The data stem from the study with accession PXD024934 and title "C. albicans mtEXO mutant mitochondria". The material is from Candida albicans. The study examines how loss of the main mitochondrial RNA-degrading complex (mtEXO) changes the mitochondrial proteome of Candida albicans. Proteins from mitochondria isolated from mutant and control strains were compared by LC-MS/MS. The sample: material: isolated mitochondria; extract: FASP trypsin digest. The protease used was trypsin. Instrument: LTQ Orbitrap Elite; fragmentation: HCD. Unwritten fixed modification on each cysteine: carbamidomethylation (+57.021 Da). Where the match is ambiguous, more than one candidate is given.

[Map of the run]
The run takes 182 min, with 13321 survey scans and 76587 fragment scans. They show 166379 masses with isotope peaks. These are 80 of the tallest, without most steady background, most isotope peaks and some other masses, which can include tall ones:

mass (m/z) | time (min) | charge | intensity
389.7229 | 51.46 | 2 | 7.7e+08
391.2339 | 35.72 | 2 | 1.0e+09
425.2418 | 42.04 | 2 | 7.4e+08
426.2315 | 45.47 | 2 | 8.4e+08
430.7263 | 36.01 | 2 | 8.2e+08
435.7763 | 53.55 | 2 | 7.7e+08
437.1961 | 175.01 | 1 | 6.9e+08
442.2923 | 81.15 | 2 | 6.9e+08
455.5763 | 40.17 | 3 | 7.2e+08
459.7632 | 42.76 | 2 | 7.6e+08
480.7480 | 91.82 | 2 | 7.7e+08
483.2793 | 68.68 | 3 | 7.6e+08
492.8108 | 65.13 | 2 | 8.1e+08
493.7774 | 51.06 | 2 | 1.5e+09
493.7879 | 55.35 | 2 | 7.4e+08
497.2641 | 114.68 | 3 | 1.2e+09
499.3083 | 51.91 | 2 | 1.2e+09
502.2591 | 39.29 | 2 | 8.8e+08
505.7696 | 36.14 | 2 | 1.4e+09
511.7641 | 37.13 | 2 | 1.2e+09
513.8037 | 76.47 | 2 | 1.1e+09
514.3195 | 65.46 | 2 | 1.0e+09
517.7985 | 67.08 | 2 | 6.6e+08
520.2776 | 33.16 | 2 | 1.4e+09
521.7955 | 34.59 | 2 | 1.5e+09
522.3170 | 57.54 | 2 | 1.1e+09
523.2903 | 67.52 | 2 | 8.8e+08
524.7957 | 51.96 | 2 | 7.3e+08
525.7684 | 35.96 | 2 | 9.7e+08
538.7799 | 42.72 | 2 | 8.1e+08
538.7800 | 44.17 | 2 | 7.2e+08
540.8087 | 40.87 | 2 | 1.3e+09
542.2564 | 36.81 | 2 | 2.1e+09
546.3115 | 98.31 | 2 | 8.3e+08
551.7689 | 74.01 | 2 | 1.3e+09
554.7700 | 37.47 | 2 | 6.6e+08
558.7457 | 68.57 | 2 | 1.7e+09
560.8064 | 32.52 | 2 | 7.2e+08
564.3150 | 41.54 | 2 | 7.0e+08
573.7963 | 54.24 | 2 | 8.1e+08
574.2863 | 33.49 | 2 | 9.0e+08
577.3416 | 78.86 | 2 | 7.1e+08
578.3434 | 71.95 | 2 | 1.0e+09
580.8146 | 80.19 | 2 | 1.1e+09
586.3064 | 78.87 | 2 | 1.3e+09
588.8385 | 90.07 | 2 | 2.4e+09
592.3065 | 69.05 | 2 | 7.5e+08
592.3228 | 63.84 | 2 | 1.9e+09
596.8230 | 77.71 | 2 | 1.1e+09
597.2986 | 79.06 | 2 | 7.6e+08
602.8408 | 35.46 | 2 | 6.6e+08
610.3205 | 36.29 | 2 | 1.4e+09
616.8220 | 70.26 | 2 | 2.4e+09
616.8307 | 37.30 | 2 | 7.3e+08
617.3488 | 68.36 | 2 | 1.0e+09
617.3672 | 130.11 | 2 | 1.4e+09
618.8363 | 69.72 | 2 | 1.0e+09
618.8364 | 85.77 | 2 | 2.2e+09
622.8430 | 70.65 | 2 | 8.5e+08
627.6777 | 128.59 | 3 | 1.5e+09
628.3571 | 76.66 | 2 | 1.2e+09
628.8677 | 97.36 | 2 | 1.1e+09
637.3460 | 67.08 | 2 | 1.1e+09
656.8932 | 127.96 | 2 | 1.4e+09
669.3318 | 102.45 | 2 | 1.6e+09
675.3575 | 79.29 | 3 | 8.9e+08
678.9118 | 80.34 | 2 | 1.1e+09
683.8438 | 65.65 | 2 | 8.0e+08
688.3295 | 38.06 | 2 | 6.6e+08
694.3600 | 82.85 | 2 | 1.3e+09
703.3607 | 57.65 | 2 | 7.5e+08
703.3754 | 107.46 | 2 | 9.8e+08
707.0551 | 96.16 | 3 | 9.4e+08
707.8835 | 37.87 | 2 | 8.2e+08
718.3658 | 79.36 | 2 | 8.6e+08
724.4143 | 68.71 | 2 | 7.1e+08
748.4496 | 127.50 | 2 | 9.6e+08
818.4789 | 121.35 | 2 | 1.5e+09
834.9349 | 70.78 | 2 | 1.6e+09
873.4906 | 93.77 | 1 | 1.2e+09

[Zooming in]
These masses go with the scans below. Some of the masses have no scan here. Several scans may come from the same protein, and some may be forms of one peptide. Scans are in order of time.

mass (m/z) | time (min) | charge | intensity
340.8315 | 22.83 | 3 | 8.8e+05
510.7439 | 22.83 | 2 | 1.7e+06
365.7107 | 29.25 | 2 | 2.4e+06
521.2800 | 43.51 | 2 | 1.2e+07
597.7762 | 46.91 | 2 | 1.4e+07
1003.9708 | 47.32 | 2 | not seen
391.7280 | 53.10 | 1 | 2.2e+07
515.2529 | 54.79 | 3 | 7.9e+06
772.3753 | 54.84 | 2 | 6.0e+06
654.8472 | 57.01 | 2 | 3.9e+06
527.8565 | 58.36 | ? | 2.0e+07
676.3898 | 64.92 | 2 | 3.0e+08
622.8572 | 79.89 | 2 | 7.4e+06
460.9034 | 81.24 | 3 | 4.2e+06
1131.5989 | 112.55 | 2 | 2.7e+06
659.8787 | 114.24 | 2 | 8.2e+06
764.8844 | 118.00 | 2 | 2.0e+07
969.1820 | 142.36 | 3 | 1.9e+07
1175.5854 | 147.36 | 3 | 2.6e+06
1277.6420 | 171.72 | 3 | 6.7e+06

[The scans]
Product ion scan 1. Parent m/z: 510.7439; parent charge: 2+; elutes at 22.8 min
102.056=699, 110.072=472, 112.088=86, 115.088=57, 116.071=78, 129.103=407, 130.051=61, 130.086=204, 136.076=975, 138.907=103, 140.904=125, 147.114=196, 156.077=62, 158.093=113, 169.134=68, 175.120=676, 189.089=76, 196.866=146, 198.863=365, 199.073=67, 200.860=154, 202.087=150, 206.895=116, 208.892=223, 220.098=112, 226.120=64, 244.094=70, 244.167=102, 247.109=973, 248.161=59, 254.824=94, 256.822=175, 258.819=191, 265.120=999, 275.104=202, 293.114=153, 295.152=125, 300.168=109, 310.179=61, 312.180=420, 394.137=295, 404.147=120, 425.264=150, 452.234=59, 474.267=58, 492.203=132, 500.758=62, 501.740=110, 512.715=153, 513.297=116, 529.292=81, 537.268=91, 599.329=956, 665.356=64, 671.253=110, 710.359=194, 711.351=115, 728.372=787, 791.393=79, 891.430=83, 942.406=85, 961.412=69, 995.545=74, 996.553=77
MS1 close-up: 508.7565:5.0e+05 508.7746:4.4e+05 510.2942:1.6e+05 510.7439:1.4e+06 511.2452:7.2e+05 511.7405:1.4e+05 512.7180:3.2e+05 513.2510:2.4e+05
What it could be: {"EYESSIHR": "secure, 99%"}
Protein: serine--tRNA ligase (CAALFM_C600390WA, Q59RK3)
Peak annotations: [(102.056, "a1"), (110.072, "imm H"), (112.088, "imm R-NH3"), (136.076, "imm Y"), (158.093, "y1-NH3"), (175.120, "y1"), (265.120, "a2"), (275.104, "b2-H2O"), (293.114, "b2"), (295.152, "y2-NH3"), (300.168, "y5++"), (312.180, "y2"), (404.147, "b3-H2O"), (425.264, "y3"), (501.740, "parent-H2O++"), (599.329, "y5"), (710.359, "y6-H2O"), (711.351, "y6-NH3"), (728.372, "y6"), (891.430, "y7")]

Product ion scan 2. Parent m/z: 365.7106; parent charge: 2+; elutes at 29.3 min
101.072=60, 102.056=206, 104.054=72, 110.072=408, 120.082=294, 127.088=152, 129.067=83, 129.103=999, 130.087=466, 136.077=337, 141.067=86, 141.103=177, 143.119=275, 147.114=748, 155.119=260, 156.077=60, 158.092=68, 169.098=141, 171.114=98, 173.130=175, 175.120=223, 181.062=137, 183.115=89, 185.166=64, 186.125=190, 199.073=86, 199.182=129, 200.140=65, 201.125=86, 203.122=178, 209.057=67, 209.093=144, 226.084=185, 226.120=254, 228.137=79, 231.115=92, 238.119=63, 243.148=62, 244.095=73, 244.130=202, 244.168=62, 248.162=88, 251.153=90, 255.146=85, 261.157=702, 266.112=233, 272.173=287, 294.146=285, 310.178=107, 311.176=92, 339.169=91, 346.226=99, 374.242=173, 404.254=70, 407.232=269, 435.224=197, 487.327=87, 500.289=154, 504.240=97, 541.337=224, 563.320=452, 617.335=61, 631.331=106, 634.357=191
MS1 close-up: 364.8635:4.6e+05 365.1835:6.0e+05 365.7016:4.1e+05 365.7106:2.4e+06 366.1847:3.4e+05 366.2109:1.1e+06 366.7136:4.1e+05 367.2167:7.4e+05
What it could be: {"AGDLNLK": "outside chance, 25%"}
Protein: Pre-mRNA-splicing factor CWC25 (CWC25, Q59LQ5), if the peptide is right
Peak annotations: [(101.072, "a2"), (129.067, "b2"), (129.103, "y1-H2O"), (130.087, "y1-NH3"), (147.114, "y1"), (226.084, "b3-H2O"), (244.095, "b3"), (244.168, "y4++"), (339.169, "b4-H2O"), (374.242, "y3"), (487.327, "y4")]

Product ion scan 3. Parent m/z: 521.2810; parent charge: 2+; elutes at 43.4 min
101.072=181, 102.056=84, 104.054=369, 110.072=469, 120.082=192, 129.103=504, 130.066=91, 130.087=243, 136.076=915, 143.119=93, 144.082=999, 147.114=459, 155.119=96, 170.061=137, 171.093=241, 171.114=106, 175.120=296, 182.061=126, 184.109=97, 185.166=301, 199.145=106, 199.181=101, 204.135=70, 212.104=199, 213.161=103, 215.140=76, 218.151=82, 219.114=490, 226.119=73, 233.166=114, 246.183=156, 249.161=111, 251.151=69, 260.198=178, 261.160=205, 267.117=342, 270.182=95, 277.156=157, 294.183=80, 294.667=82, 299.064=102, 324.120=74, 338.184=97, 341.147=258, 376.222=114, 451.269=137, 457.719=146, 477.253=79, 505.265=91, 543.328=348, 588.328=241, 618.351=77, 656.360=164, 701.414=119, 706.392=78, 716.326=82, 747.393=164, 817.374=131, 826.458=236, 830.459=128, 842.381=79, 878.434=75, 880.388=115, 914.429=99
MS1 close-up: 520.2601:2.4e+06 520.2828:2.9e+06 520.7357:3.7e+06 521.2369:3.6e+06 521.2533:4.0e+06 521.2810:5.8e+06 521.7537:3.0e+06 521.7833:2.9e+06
What it could be: none found

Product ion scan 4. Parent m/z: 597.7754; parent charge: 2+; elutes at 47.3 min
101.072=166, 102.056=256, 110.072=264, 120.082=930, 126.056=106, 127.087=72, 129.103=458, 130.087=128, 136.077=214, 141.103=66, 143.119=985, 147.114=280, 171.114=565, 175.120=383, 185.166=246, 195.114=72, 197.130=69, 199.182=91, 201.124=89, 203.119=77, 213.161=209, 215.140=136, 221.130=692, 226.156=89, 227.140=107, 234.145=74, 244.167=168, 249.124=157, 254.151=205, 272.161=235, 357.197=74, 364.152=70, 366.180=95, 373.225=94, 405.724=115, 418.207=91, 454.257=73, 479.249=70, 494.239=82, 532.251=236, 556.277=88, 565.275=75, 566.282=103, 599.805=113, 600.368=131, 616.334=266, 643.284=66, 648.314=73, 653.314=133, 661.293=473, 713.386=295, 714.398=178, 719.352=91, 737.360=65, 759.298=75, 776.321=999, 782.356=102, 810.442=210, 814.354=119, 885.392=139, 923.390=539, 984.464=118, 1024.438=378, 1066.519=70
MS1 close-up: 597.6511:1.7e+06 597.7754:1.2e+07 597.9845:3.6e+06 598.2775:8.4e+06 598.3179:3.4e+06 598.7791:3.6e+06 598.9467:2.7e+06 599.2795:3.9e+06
What it could be: {"GLTFDENNER": "secure, 99%"}
Protein: Sec63 complex subunit (SEC72, Q59SJ2)
Peak annotations: [(102.056, "imm E"), (120.082, "imm F"), (143.119, "a2"), (171.114, "b2"), (175.120, "y1"), (197.130, "internal LT-H2O"), (215.140, "internal LT"), (221.130, "internal TF-CO"), (244.167, "a3"), (249.124, "internal TF"), (254.151, "b3-H2O"), (272.161, "b3"), (364.152, "internal TFD"), (418.207, "y3"), (532.251, "y4"), (643.284, "y5-H2O"), (661.293, "y5"), (759.298, "y6-NH3"), (776.321, "y6"), (923.390, "y7"), (1024.438, "y8")]
Probably mixed in: APTASQLQSPPPPPSSTK/3 at m/z 597.65, with y1 147.114, b6 556.277, y6 616.334, y7 713.386, y8 810.442

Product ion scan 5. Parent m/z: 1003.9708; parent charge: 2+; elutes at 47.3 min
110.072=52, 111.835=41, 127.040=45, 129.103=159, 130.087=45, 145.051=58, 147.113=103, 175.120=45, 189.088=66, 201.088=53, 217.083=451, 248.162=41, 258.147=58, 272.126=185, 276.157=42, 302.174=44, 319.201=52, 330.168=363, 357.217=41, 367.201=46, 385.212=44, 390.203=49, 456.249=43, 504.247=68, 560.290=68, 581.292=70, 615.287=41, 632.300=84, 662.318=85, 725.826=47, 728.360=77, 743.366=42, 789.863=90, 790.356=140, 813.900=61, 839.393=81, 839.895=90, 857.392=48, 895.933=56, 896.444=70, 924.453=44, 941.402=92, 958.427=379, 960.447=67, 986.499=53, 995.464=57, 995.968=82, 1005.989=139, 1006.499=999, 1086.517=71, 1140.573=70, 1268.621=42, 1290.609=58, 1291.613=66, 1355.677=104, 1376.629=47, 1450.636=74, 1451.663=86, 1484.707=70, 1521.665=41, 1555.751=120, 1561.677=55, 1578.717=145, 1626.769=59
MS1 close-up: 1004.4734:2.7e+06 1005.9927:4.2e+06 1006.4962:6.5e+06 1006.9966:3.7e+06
What it could be: {"SEIVGACGFKPNDQNNEK": "secure, 99%"}
Protein: serine--tRNA ligase (CAALFM_C600390WA, Q59RK3)
Peak annotations: [(129.103, "y1-H2O"), (130.087, "y1-NH3"), (147.113, "y1"), (189.088, "a2"), (217.083, "b2"), (258.147, "y2-H2O"), (276.157, "y2"), (302.174, "a3"), (330.168, "b3"), (390.203, "y3"), (504.247, "y4"), (615.287, "y5-NH3"), (632.300, "y5"), (725.826, "y12++"), (789.863, "y14++"), (839.393, "y15++"), (839.895, "y15++ 13C"), (857.392, "b16-H2O++"), (895.933, "y16++"), (941.402, "y8-NH3"), (958.427, "y8"), (960.447, "y17++"), (995.464, "parent-NH3++"), (995.968, "parent-NH3++ 13C"), (1086.517, "y9"), (1290.609, "y11"), (1291.613, "y11 13C"), (1450.636, "y12"), (1521.665, "y13"), (1561.677, "y14-NH3"), (1578.717, "y14")]

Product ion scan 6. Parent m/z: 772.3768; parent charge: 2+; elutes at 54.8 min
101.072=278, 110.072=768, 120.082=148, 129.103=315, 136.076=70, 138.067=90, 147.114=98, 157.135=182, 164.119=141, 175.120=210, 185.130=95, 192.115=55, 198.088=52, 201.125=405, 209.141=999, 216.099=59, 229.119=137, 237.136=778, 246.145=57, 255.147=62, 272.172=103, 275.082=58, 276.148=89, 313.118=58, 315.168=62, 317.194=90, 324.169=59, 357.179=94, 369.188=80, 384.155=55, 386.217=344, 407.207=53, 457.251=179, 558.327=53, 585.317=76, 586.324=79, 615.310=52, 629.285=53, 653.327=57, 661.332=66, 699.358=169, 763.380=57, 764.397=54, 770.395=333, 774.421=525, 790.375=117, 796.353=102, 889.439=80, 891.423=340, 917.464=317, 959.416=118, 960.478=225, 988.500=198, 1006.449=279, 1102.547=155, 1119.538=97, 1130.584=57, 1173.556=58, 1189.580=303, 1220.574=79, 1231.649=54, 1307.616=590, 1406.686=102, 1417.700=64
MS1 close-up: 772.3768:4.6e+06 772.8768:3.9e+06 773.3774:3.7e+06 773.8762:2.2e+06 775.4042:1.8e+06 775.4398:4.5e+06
What it could be: {"HVSTLN(+0.98)GTCMAVPR": "secure, 99%"}
Protein: serine--tRNA ligase (CAALFM_C600390WA, Q59RK3)
Peak annotations: [(110.072, "imm H"), (175.120, "y1"), (201.125, "internal LN(+0.98)-CO"), (209.141, "a2"), (229.119, "internal LN(+0.98)"), (237.136, "b2"), (255.147, "y2-NH3"), (272.172, "y2"), (324.169, "b3"), (407.207, "b4-H2O"), (653.327, "b6"), (891.423, "y8"), (1006.449, "y9"), (1119.538, "y10"), (1220.574, "y11"), (1307.616, "y12"), (1406.686, "y13")]

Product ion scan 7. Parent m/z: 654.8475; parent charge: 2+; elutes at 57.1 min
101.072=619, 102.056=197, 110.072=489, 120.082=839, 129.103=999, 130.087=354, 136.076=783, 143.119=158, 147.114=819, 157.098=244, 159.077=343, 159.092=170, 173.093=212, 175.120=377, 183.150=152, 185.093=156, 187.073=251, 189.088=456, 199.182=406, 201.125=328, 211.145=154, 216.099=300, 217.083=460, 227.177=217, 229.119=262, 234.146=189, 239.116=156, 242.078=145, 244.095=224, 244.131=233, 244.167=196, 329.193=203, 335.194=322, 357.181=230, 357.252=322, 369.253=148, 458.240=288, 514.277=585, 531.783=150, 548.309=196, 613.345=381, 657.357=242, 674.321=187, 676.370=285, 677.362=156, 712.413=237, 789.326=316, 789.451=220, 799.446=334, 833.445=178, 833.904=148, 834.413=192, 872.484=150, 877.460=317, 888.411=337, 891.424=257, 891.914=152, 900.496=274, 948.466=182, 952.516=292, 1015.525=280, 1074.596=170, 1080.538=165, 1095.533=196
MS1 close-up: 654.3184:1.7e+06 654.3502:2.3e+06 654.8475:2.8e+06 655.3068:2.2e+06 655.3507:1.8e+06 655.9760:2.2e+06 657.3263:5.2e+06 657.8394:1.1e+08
What it could be: {"LDQYLQNVSTK": "secure, 99%"}
Protein: Uncharacterized protein (CAALFM_C106440CA, A0A1D8PDU6)
Peak annotations: [(101.072, "imm Q"), (129.103, "y1-H2O"), (130.087, "y1-NH3"), (136.076, "imm Y"), (147.114, "y1"), (201.125, "a2"), (229.119, "b2"), (335.194, "y3"), (357.181, "b3"), (531.783, "y9-H2O++"), (548.309, "y5"), (676.370, "y6"), (789.451, "y7"), (952.516, "y8")]

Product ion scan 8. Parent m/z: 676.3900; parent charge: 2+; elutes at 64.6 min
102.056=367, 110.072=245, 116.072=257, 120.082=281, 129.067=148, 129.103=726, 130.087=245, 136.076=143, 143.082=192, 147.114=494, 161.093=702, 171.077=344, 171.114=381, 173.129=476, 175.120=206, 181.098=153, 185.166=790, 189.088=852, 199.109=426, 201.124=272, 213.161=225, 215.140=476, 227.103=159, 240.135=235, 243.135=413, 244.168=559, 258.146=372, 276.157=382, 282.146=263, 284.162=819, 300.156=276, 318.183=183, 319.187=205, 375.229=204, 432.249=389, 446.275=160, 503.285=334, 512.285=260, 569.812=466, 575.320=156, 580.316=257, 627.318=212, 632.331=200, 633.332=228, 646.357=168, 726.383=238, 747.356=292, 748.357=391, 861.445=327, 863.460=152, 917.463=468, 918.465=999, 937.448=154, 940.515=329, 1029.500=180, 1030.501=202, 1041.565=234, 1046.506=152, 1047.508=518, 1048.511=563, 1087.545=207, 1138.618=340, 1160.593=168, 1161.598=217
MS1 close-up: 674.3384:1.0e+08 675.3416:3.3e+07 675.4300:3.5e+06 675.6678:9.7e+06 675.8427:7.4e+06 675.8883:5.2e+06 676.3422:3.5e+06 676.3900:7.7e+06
What it could be: no confident match

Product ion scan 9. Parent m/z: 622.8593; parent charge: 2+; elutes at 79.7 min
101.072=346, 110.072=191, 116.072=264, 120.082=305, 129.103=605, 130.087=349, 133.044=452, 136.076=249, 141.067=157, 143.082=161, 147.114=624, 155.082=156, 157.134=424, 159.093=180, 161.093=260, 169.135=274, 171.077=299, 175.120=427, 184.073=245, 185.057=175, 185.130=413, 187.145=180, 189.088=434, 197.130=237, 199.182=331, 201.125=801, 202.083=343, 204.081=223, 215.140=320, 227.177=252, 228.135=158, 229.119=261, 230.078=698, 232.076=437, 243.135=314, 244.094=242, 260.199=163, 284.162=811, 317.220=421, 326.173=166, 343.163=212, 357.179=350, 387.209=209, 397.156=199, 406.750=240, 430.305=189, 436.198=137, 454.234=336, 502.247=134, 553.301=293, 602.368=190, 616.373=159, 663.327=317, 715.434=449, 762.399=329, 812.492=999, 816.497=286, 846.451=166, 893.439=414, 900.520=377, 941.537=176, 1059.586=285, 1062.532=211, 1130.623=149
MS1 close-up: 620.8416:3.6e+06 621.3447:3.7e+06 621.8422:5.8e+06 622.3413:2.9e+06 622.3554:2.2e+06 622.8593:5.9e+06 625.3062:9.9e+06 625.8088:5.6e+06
What it could be: {"IADQTLNSIIR picked at isotope +1": "probable, 90%"}
Protein: Uncharacterized protein (CAALFM_C106440CA, A0A1D8PDU6)
Peak annotations: [(101.072, "imm Q"), (157.134, "a2"), (175.120, "y1"), (185.130, "b2"), (602.368, "y5"), (816.497, "y7"), (1059.586, "y9"), (1130.623, "y10")]

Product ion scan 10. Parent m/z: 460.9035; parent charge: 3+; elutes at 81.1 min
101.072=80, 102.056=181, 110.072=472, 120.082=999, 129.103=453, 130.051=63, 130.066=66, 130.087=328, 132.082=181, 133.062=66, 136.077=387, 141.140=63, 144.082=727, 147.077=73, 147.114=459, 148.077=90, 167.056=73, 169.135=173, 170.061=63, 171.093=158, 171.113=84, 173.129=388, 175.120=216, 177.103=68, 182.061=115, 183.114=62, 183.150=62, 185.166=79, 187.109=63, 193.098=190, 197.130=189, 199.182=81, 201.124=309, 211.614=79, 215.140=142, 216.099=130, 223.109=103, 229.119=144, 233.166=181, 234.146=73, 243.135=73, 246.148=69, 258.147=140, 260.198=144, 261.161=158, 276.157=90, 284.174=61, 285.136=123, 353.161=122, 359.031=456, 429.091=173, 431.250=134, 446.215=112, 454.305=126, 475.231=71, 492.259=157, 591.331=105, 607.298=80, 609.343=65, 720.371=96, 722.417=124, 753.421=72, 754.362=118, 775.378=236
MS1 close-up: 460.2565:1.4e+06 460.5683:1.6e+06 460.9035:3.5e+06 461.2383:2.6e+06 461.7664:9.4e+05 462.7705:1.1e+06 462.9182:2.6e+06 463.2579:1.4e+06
What it could be: {"VELFHFTTEEK picked at isotope +1": "secure, 99%"}
Protein: serine--tRNA ligase (CAALFM_C600390WA, Q59RK3)
Peak annotations: [(102.056, "imm E"), (110.072, "imm H"), (120.082, "imm F"), (129.103, "y1-H2O"), (130.066, "y2-NH3++"), (130.087, "y1-NH3"), (147.114, "y1"), (201.124, "a2"), (229.119, "b2"), (258.147, "y2-H2O"), (276.157, "y2"), (446.215, "y7++"), (607.298, "y5"), (754.362, "y6")]

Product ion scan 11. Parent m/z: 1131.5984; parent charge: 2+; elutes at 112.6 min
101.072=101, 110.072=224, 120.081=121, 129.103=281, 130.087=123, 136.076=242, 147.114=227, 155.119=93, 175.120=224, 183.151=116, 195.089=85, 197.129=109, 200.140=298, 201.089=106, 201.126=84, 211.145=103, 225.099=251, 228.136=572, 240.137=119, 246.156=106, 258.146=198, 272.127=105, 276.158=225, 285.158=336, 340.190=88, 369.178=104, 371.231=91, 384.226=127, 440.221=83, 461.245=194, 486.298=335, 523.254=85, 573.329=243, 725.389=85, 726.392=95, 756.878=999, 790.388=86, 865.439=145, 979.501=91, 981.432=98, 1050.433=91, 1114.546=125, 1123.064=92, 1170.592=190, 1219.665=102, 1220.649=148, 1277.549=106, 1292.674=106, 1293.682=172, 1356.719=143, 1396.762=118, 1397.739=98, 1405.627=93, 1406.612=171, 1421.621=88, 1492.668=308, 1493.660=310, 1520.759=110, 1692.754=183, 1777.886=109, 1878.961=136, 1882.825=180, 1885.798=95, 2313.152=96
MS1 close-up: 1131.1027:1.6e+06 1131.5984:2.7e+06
What it could be: {"NLGVSSLAYHQLLYESPIEK picked at isotope +1": "secure, 99%"}
Protein: Uncharacterized protein (CAALFM_C106440CA, A0A1D8PDU6)
Peak annotations: [(101.072, "imm Q"), (110.072, "imm H"), (129.103, "y1-H2O"), (130.087, "y1-NH3"), (136.076, "imm Y"), (147.114, "y1"), (200.140, "a2"), (228.136, "b2"), (258.146, "y2-H2O"), (276.158, "y2"), (285.158, "b3"), (340.190, "internal PIE"), (371.231, "y3-H2O"), (384.226, "b4"), (486.298, "y4"), (573.329, "y5"), (725.389, "b8-NH3"), (726.392, "b8-NH3 13C"), (865.439, "y7"), (1170.592, "b11"), (1219.665, "y10"), (1356.719, "y11"), (1396.762, "b13")]

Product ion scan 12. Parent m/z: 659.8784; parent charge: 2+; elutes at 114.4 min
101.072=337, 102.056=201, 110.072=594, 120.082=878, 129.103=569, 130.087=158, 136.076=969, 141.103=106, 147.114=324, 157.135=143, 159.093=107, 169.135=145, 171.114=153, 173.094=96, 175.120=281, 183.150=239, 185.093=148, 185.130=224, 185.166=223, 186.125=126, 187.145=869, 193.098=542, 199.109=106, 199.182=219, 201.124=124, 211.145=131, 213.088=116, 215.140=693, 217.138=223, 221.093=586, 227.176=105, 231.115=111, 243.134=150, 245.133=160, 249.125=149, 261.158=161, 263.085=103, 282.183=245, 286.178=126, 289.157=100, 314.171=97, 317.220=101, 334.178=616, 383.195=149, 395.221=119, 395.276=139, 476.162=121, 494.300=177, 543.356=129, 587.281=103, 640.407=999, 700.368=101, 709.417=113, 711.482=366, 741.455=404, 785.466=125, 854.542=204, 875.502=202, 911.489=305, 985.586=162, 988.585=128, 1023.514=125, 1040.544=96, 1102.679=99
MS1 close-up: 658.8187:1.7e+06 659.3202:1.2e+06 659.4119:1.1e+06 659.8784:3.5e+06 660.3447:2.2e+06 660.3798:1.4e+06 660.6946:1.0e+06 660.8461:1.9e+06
What it could be: {"GYLMLTPPSIVK": "secure, 99%"}
Protein: serine--tRNA ligase (CAALFM_C600390WA, Q59RK3)
Peak annotations: [(129.103, "y1-H2O"), (130.087, "y1-NH3"), (136.076, "imm Y"), (147.114, "y1"), (193.098, "a2"), (221.093, "b2"), (334.178, "b3"), (383.195, "internal TPPS"), (494.300, "internal PPSIV"), (543.356, "y5"), (640.407, "y6"), (741.455, "y7"), (854.542, "y8"), (985.586, "y9")]

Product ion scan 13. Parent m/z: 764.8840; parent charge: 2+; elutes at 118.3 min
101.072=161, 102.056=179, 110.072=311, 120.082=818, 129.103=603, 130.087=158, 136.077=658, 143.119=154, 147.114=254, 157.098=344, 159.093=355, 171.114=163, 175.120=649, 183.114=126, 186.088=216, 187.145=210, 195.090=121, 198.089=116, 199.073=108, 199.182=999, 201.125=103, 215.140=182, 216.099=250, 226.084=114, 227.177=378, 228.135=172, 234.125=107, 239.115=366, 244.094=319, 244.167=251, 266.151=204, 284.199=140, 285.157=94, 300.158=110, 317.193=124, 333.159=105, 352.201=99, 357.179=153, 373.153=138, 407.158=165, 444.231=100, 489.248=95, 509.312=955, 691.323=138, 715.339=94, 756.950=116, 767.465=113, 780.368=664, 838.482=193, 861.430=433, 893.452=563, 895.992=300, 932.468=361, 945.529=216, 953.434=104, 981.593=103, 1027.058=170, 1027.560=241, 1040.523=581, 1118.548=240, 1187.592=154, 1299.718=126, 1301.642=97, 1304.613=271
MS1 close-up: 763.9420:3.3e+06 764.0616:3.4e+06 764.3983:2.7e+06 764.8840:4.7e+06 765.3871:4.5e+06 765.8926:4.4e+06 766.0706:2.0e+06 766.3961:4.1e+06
What it could be: {"GVANFFLGNYEAAR": "secure, 99%"}
Protein: Sec63 complex subunit (SEC72, Q59SJ2)
Peak annotations: [(102.056, "imm E"), (120.082, "imm F"), (129.103, "a2"), (136.077, "imm Y"), (157.098, "b2"), (175.120, "y1"), (228.135, "b3"), (285.157, "internal VAN"), (317.193, "y3"), (333.159, "internal ANF"), (407.158, "internal NYE"), (489.248, "b5"), (780.368, "y7"), (893.452, "y8"), (1040.523, "y9"), (1187.592, "y10"), (1301.642, "y11")]

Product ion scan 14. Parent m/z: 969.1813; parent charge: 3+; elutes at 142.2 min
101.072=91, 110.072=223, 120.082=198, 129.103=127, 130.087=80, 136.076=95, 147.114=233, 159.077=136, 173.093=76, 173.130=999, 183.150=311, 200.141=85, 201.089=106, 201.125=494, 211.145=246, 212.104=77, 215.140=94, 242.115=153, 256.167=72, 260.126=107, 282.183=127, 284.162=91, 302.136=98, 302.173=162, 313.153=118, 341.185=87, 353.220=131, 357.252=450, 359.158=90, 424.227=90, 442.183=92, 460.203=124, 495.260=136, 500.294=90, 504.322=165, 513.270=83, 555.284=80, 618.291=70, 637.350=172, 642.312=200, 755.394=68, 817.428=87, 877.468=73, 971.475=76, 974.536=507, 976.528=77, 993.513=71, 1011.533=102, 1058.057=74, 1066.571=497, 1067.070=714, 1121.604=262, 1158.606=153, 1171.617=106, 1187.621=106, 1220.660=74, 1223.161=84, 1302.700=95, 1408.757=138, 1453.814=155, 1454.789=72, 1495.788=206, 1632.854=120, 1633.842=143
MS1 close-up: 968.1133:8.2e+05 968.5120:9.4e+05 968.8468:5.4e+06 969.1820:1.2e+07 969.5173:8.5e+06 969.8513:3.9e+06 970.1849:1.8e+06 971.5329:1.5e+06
What it could be: {"SLTGTAEIPLAAFHSSTVFPSGTQFPIK picked at isotope +1": "secure, 99%"}
Protein: serine--tRNA ligase (CAALFM_C600390WA, Q59RK3)
Peak annotations: [(101.072, "imm Q"), (110.072, "imm H"), (120.082, "imm F"), (129.103, "y1-H2O"), (130.087, "y1-NH3"), (147.114, "y1"), (159.077, "internal TG"), (173.093, "internal TA"), (173.130, "a2"), (183.150, "internal IP-CO"), (201.089, "internal AE"), (201.125, "b2"), (211.145, "internal IP"), (215.140, "internal LT"), (242.115, "internal PSG"), (256.167, "internal LAA"), (260.126, "internal TGT"), (282.183, "internal PLA"), (284.162, "b3-H2O"), (302.136, "internal TAE"), (302.173, "b3"), (341.185, "b4-H2O"), (353.220, "internal PLAA"), (357.252, "y3"), (359.158, "internal GTAE"), (504.322, "y4"), (513.270, "b6-H2O"), (618.291, "internal PSGTQF"), (637.350, "internal PLAAFH"), (642.312, "b7-H2O"), (755.394, "b8-H2O"), (974.536, "y9"), (1058.057, "b21++"), (1066.571, "y20++"), (1067.070, "y20++ 13C"), (1121.604, "y10"), (1187.621, "y22++"), (1223.161, "y23++"), (1408.757, "y13"), (1495.788, "y14"), (1632.854, "y15")]

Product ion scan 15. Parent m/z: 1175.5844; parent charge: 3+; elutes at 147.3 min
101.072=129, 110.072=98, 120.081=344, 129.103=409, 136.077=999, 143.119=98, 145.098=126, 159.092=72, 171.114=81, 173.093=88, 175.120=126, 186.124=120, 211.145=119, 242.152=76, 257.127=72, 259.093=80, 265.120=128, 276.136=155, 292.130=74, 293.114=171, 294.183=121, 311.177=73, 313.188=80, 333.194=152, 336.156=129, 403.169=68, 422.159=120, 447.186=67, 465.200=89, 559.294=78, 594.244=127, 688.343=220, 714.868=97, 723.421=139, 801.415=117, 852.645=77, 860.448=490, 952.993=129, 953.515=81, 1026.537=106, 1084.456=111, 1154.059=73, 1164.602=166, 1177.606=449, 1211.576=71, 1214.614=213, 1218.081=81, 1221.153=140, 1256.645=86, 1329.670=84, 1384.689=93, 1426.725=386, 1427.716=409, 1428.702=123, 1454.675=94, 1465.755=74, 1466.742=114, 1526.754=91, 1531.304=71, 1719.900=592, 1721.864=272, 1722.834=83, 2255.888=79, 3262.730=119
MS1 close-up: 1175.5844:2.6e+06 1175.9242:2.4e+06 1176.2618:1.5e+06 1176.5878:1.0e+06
What it could be: {"TAYEEYQQALFQ(+0.98)FGKPPVPDNWIIEQQQR": "probable, 85%", "TAYEEYQQALFQFGKPPVPDNWIIEQQQR picked at isotope +1": "outside chance, 15%"}
Protein: Uncharacterized protein (CAALFM_C106440CA, A0A1D8PDU6)
Peak annotations for the first candidate: [(101.072, "imm Q"), (120.081, "imm F"), (136.077, "imm Y"), (145.098, "a2"), (159.092, "imm W"), (173.093, "b2"), (175.120, "y1"), (186.124, "internal GK"), (257.127, "internal QQ"), (259.093, "internal EE"), (265.120, "internal YE-CO"), (292.130, "internal YQ"), (293.114, "internal YE"), (294.183, "internal PPV"), (313.188, "internal QAL"), (333.194, "internal FGK"), (336.156, "b3"), (422.159, "internal YEE"), (447.186, "b4-H2O"), (465.200, "b4"), (559.294, "y4"), (594.244, "b5"), (688.343, "y5"), (801.415, "y6"), (860.448, "y14++"), (952.993, "y16++"), (1026.537, "y17++"), (1084.456, "b9"), (1164.602, "y19++"), (1214.614, "y9"), (1221.153, "y20++"), (1256.645, "y21++"), (1329.670, "y10"), (1384.689, "y23++"), (1426.725, "y11"), (1427.716, "y11 13C"), (1719.900, "y14")]

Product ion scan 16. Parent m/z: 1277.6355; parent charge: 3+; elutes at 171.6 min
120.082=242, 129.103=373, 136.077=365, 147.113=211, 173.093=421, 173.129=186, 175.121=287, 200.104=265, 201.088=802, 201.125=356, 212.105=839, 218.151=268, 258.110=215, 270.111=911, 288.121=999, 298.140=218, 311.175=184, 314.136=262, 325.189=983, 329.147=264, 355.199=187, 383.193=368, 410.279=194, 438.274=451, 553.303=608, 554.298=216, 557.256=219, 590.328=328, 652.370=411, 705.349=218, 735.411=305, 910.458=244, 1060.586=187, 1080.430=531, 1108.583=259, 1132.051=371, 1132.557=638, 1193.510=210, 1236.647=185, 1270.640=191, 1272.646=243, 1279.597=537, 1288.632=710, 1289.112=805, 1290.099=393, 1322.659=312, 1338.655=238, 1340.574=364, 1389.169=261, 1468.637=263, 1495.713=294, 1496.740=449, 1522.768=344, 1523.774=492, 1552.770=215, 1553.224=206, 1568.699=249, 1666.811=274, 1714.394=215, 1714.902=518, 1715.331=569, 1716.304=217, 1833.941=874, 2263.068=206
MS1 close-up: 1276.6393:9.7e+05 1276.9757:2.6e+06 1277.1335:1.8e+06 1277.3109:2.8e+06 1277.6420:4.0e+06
What it could be: {"AESLPNLIDVTVPTDPLKEEVVQ(+0.98)FINCQSEEDAK picked at isotope +2": "uncertain, 50%", "AESLPN(+0.98)LIDVTVPTDPLKEEVVQFINCQSEEDAK picked at isotope +2": "outside chance, 35%"}
Protein: serine--tRNA ligase (CAALFM_C600390WA, Q59RK3)
Peak annotations for the first candidate: [(120.082, "imm F"), (129.103, "y1-H2O"), (147.113, "y1"), (173.093, "a2"), (201.088, "b2"), (201.125, "y2-NH3"), (218.151, "y2"), (270.111, "b3-H2O"), (288.121, "b3"), (314.136, "internal PTD"), (325.189, "internal LPN"), (383.193, "b4-H2O"), (438.274, "internal LPNL"), (553.303, "internal PNLID"), (652.370, "internal PNLIDV"), (1080.430, "y9"), (1132.557, "y19++"), (1193.510, "y10"), (1236.647, "b23-NH3++"), (1289.112, "y22++"), (1338.655, "y23++"), (1389.169, "y24++"), (1552.770, "y27++"), (1568.699, "y13")]

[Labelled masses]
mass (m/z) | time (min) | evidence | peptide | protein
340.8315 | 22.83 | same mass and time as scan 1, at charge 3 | EYESSIHR | serine--tRNA ligase (Q59RK3)
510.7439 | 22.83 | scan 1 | EYESSIHR | serine--tRNA ligase (Q59RK3)
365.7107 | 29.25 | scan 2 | AGDLNLK (only a guess) | CWC25, if the peptide is right
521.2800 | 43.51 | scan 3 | unknown | -
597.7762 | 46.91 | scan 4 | GLTFDENNER | SEC72
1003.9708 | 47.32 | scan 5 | SEIVGACGFKPNDQNNEK | serine--tRNA ligase (Q59RK3)
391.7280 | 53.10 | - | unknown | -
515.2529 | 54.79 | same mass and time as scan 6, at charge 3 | HVSTLN(+0.98)GTCMAVPR | serine--tRNA ligase (Q59RK3)
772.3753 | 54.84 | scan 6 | HVSTLN(+0.98)GTCMAVPR | serine--tRNA ligase (Q59RK3)
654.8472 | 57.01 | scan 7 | LDQYLQNVSTK | Uncharacterized protein (A0A1D8PDU6)
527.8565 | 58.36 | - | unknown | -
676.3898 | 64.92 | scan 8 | unknown | -
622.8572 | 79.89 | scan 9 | IADQTLNSIIR picked at isotope +1 | Uncharacterized protein (A0A1D8PDU6)
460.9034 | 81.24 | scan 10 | VELFHFTTEEK picked at isotope +1 | serine--tRNA ligase (Q59RK3)
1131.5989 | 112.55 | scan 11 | NLGVSSLAYHQLLYESPIEK picked at isotope +1 | Uncharacterized protein (A0A1D8PDU6)
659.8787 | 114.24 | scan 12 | GYLMLTPPSIVK | serine--tRNA ligase (Q59RK3)
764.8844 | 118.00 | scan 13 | GVANFFLGNYEAAR | SEC72
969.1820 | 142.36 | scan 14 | SLTGTAEIPLAAFHSSTVFPSGTQFPIK picked at isotope +1 | serine--tRNA ligase (Q59RK3)
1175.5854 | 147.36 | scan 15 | TAYEEYQQALFQ(+0.98)FGKPPVPDNWIIEQQQR | Uncharacterized protein (A0A1D8PDU6)
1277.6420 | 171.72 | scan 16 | AESLPNLIDVTVPTDPLKEEVVQ(+0.98)FINCQSEEDAK picked at isotope +2 (uncertain) | serine--tRNA ligase (Q59RK3)

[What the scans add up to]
- Scans 1, 5, 6, 10, 12, 14 and 16: 7 peptides of serine--tRNA ligase (CAALFM_C600390WA, Q59RK3). These scans cover residues 75-82, 163-196, 255-284, 295-322, 353-363 and 447-460 of its 496 residues.
- Scans 4 and 13: 2 peptides of Sec63 complex subunit (SEC72, Q59SJ2). These scans cover residues 156-169 and 175-184 of its 204 residues.
- Scans 7, 9, 11 and 15: 4 peptides of Uncharacterized protein (CAALFM_C106440CA, A0A1D8PDU6). These scans cover residues 98-126, 233-252, 352-362 and 588-598 of its 871 residues.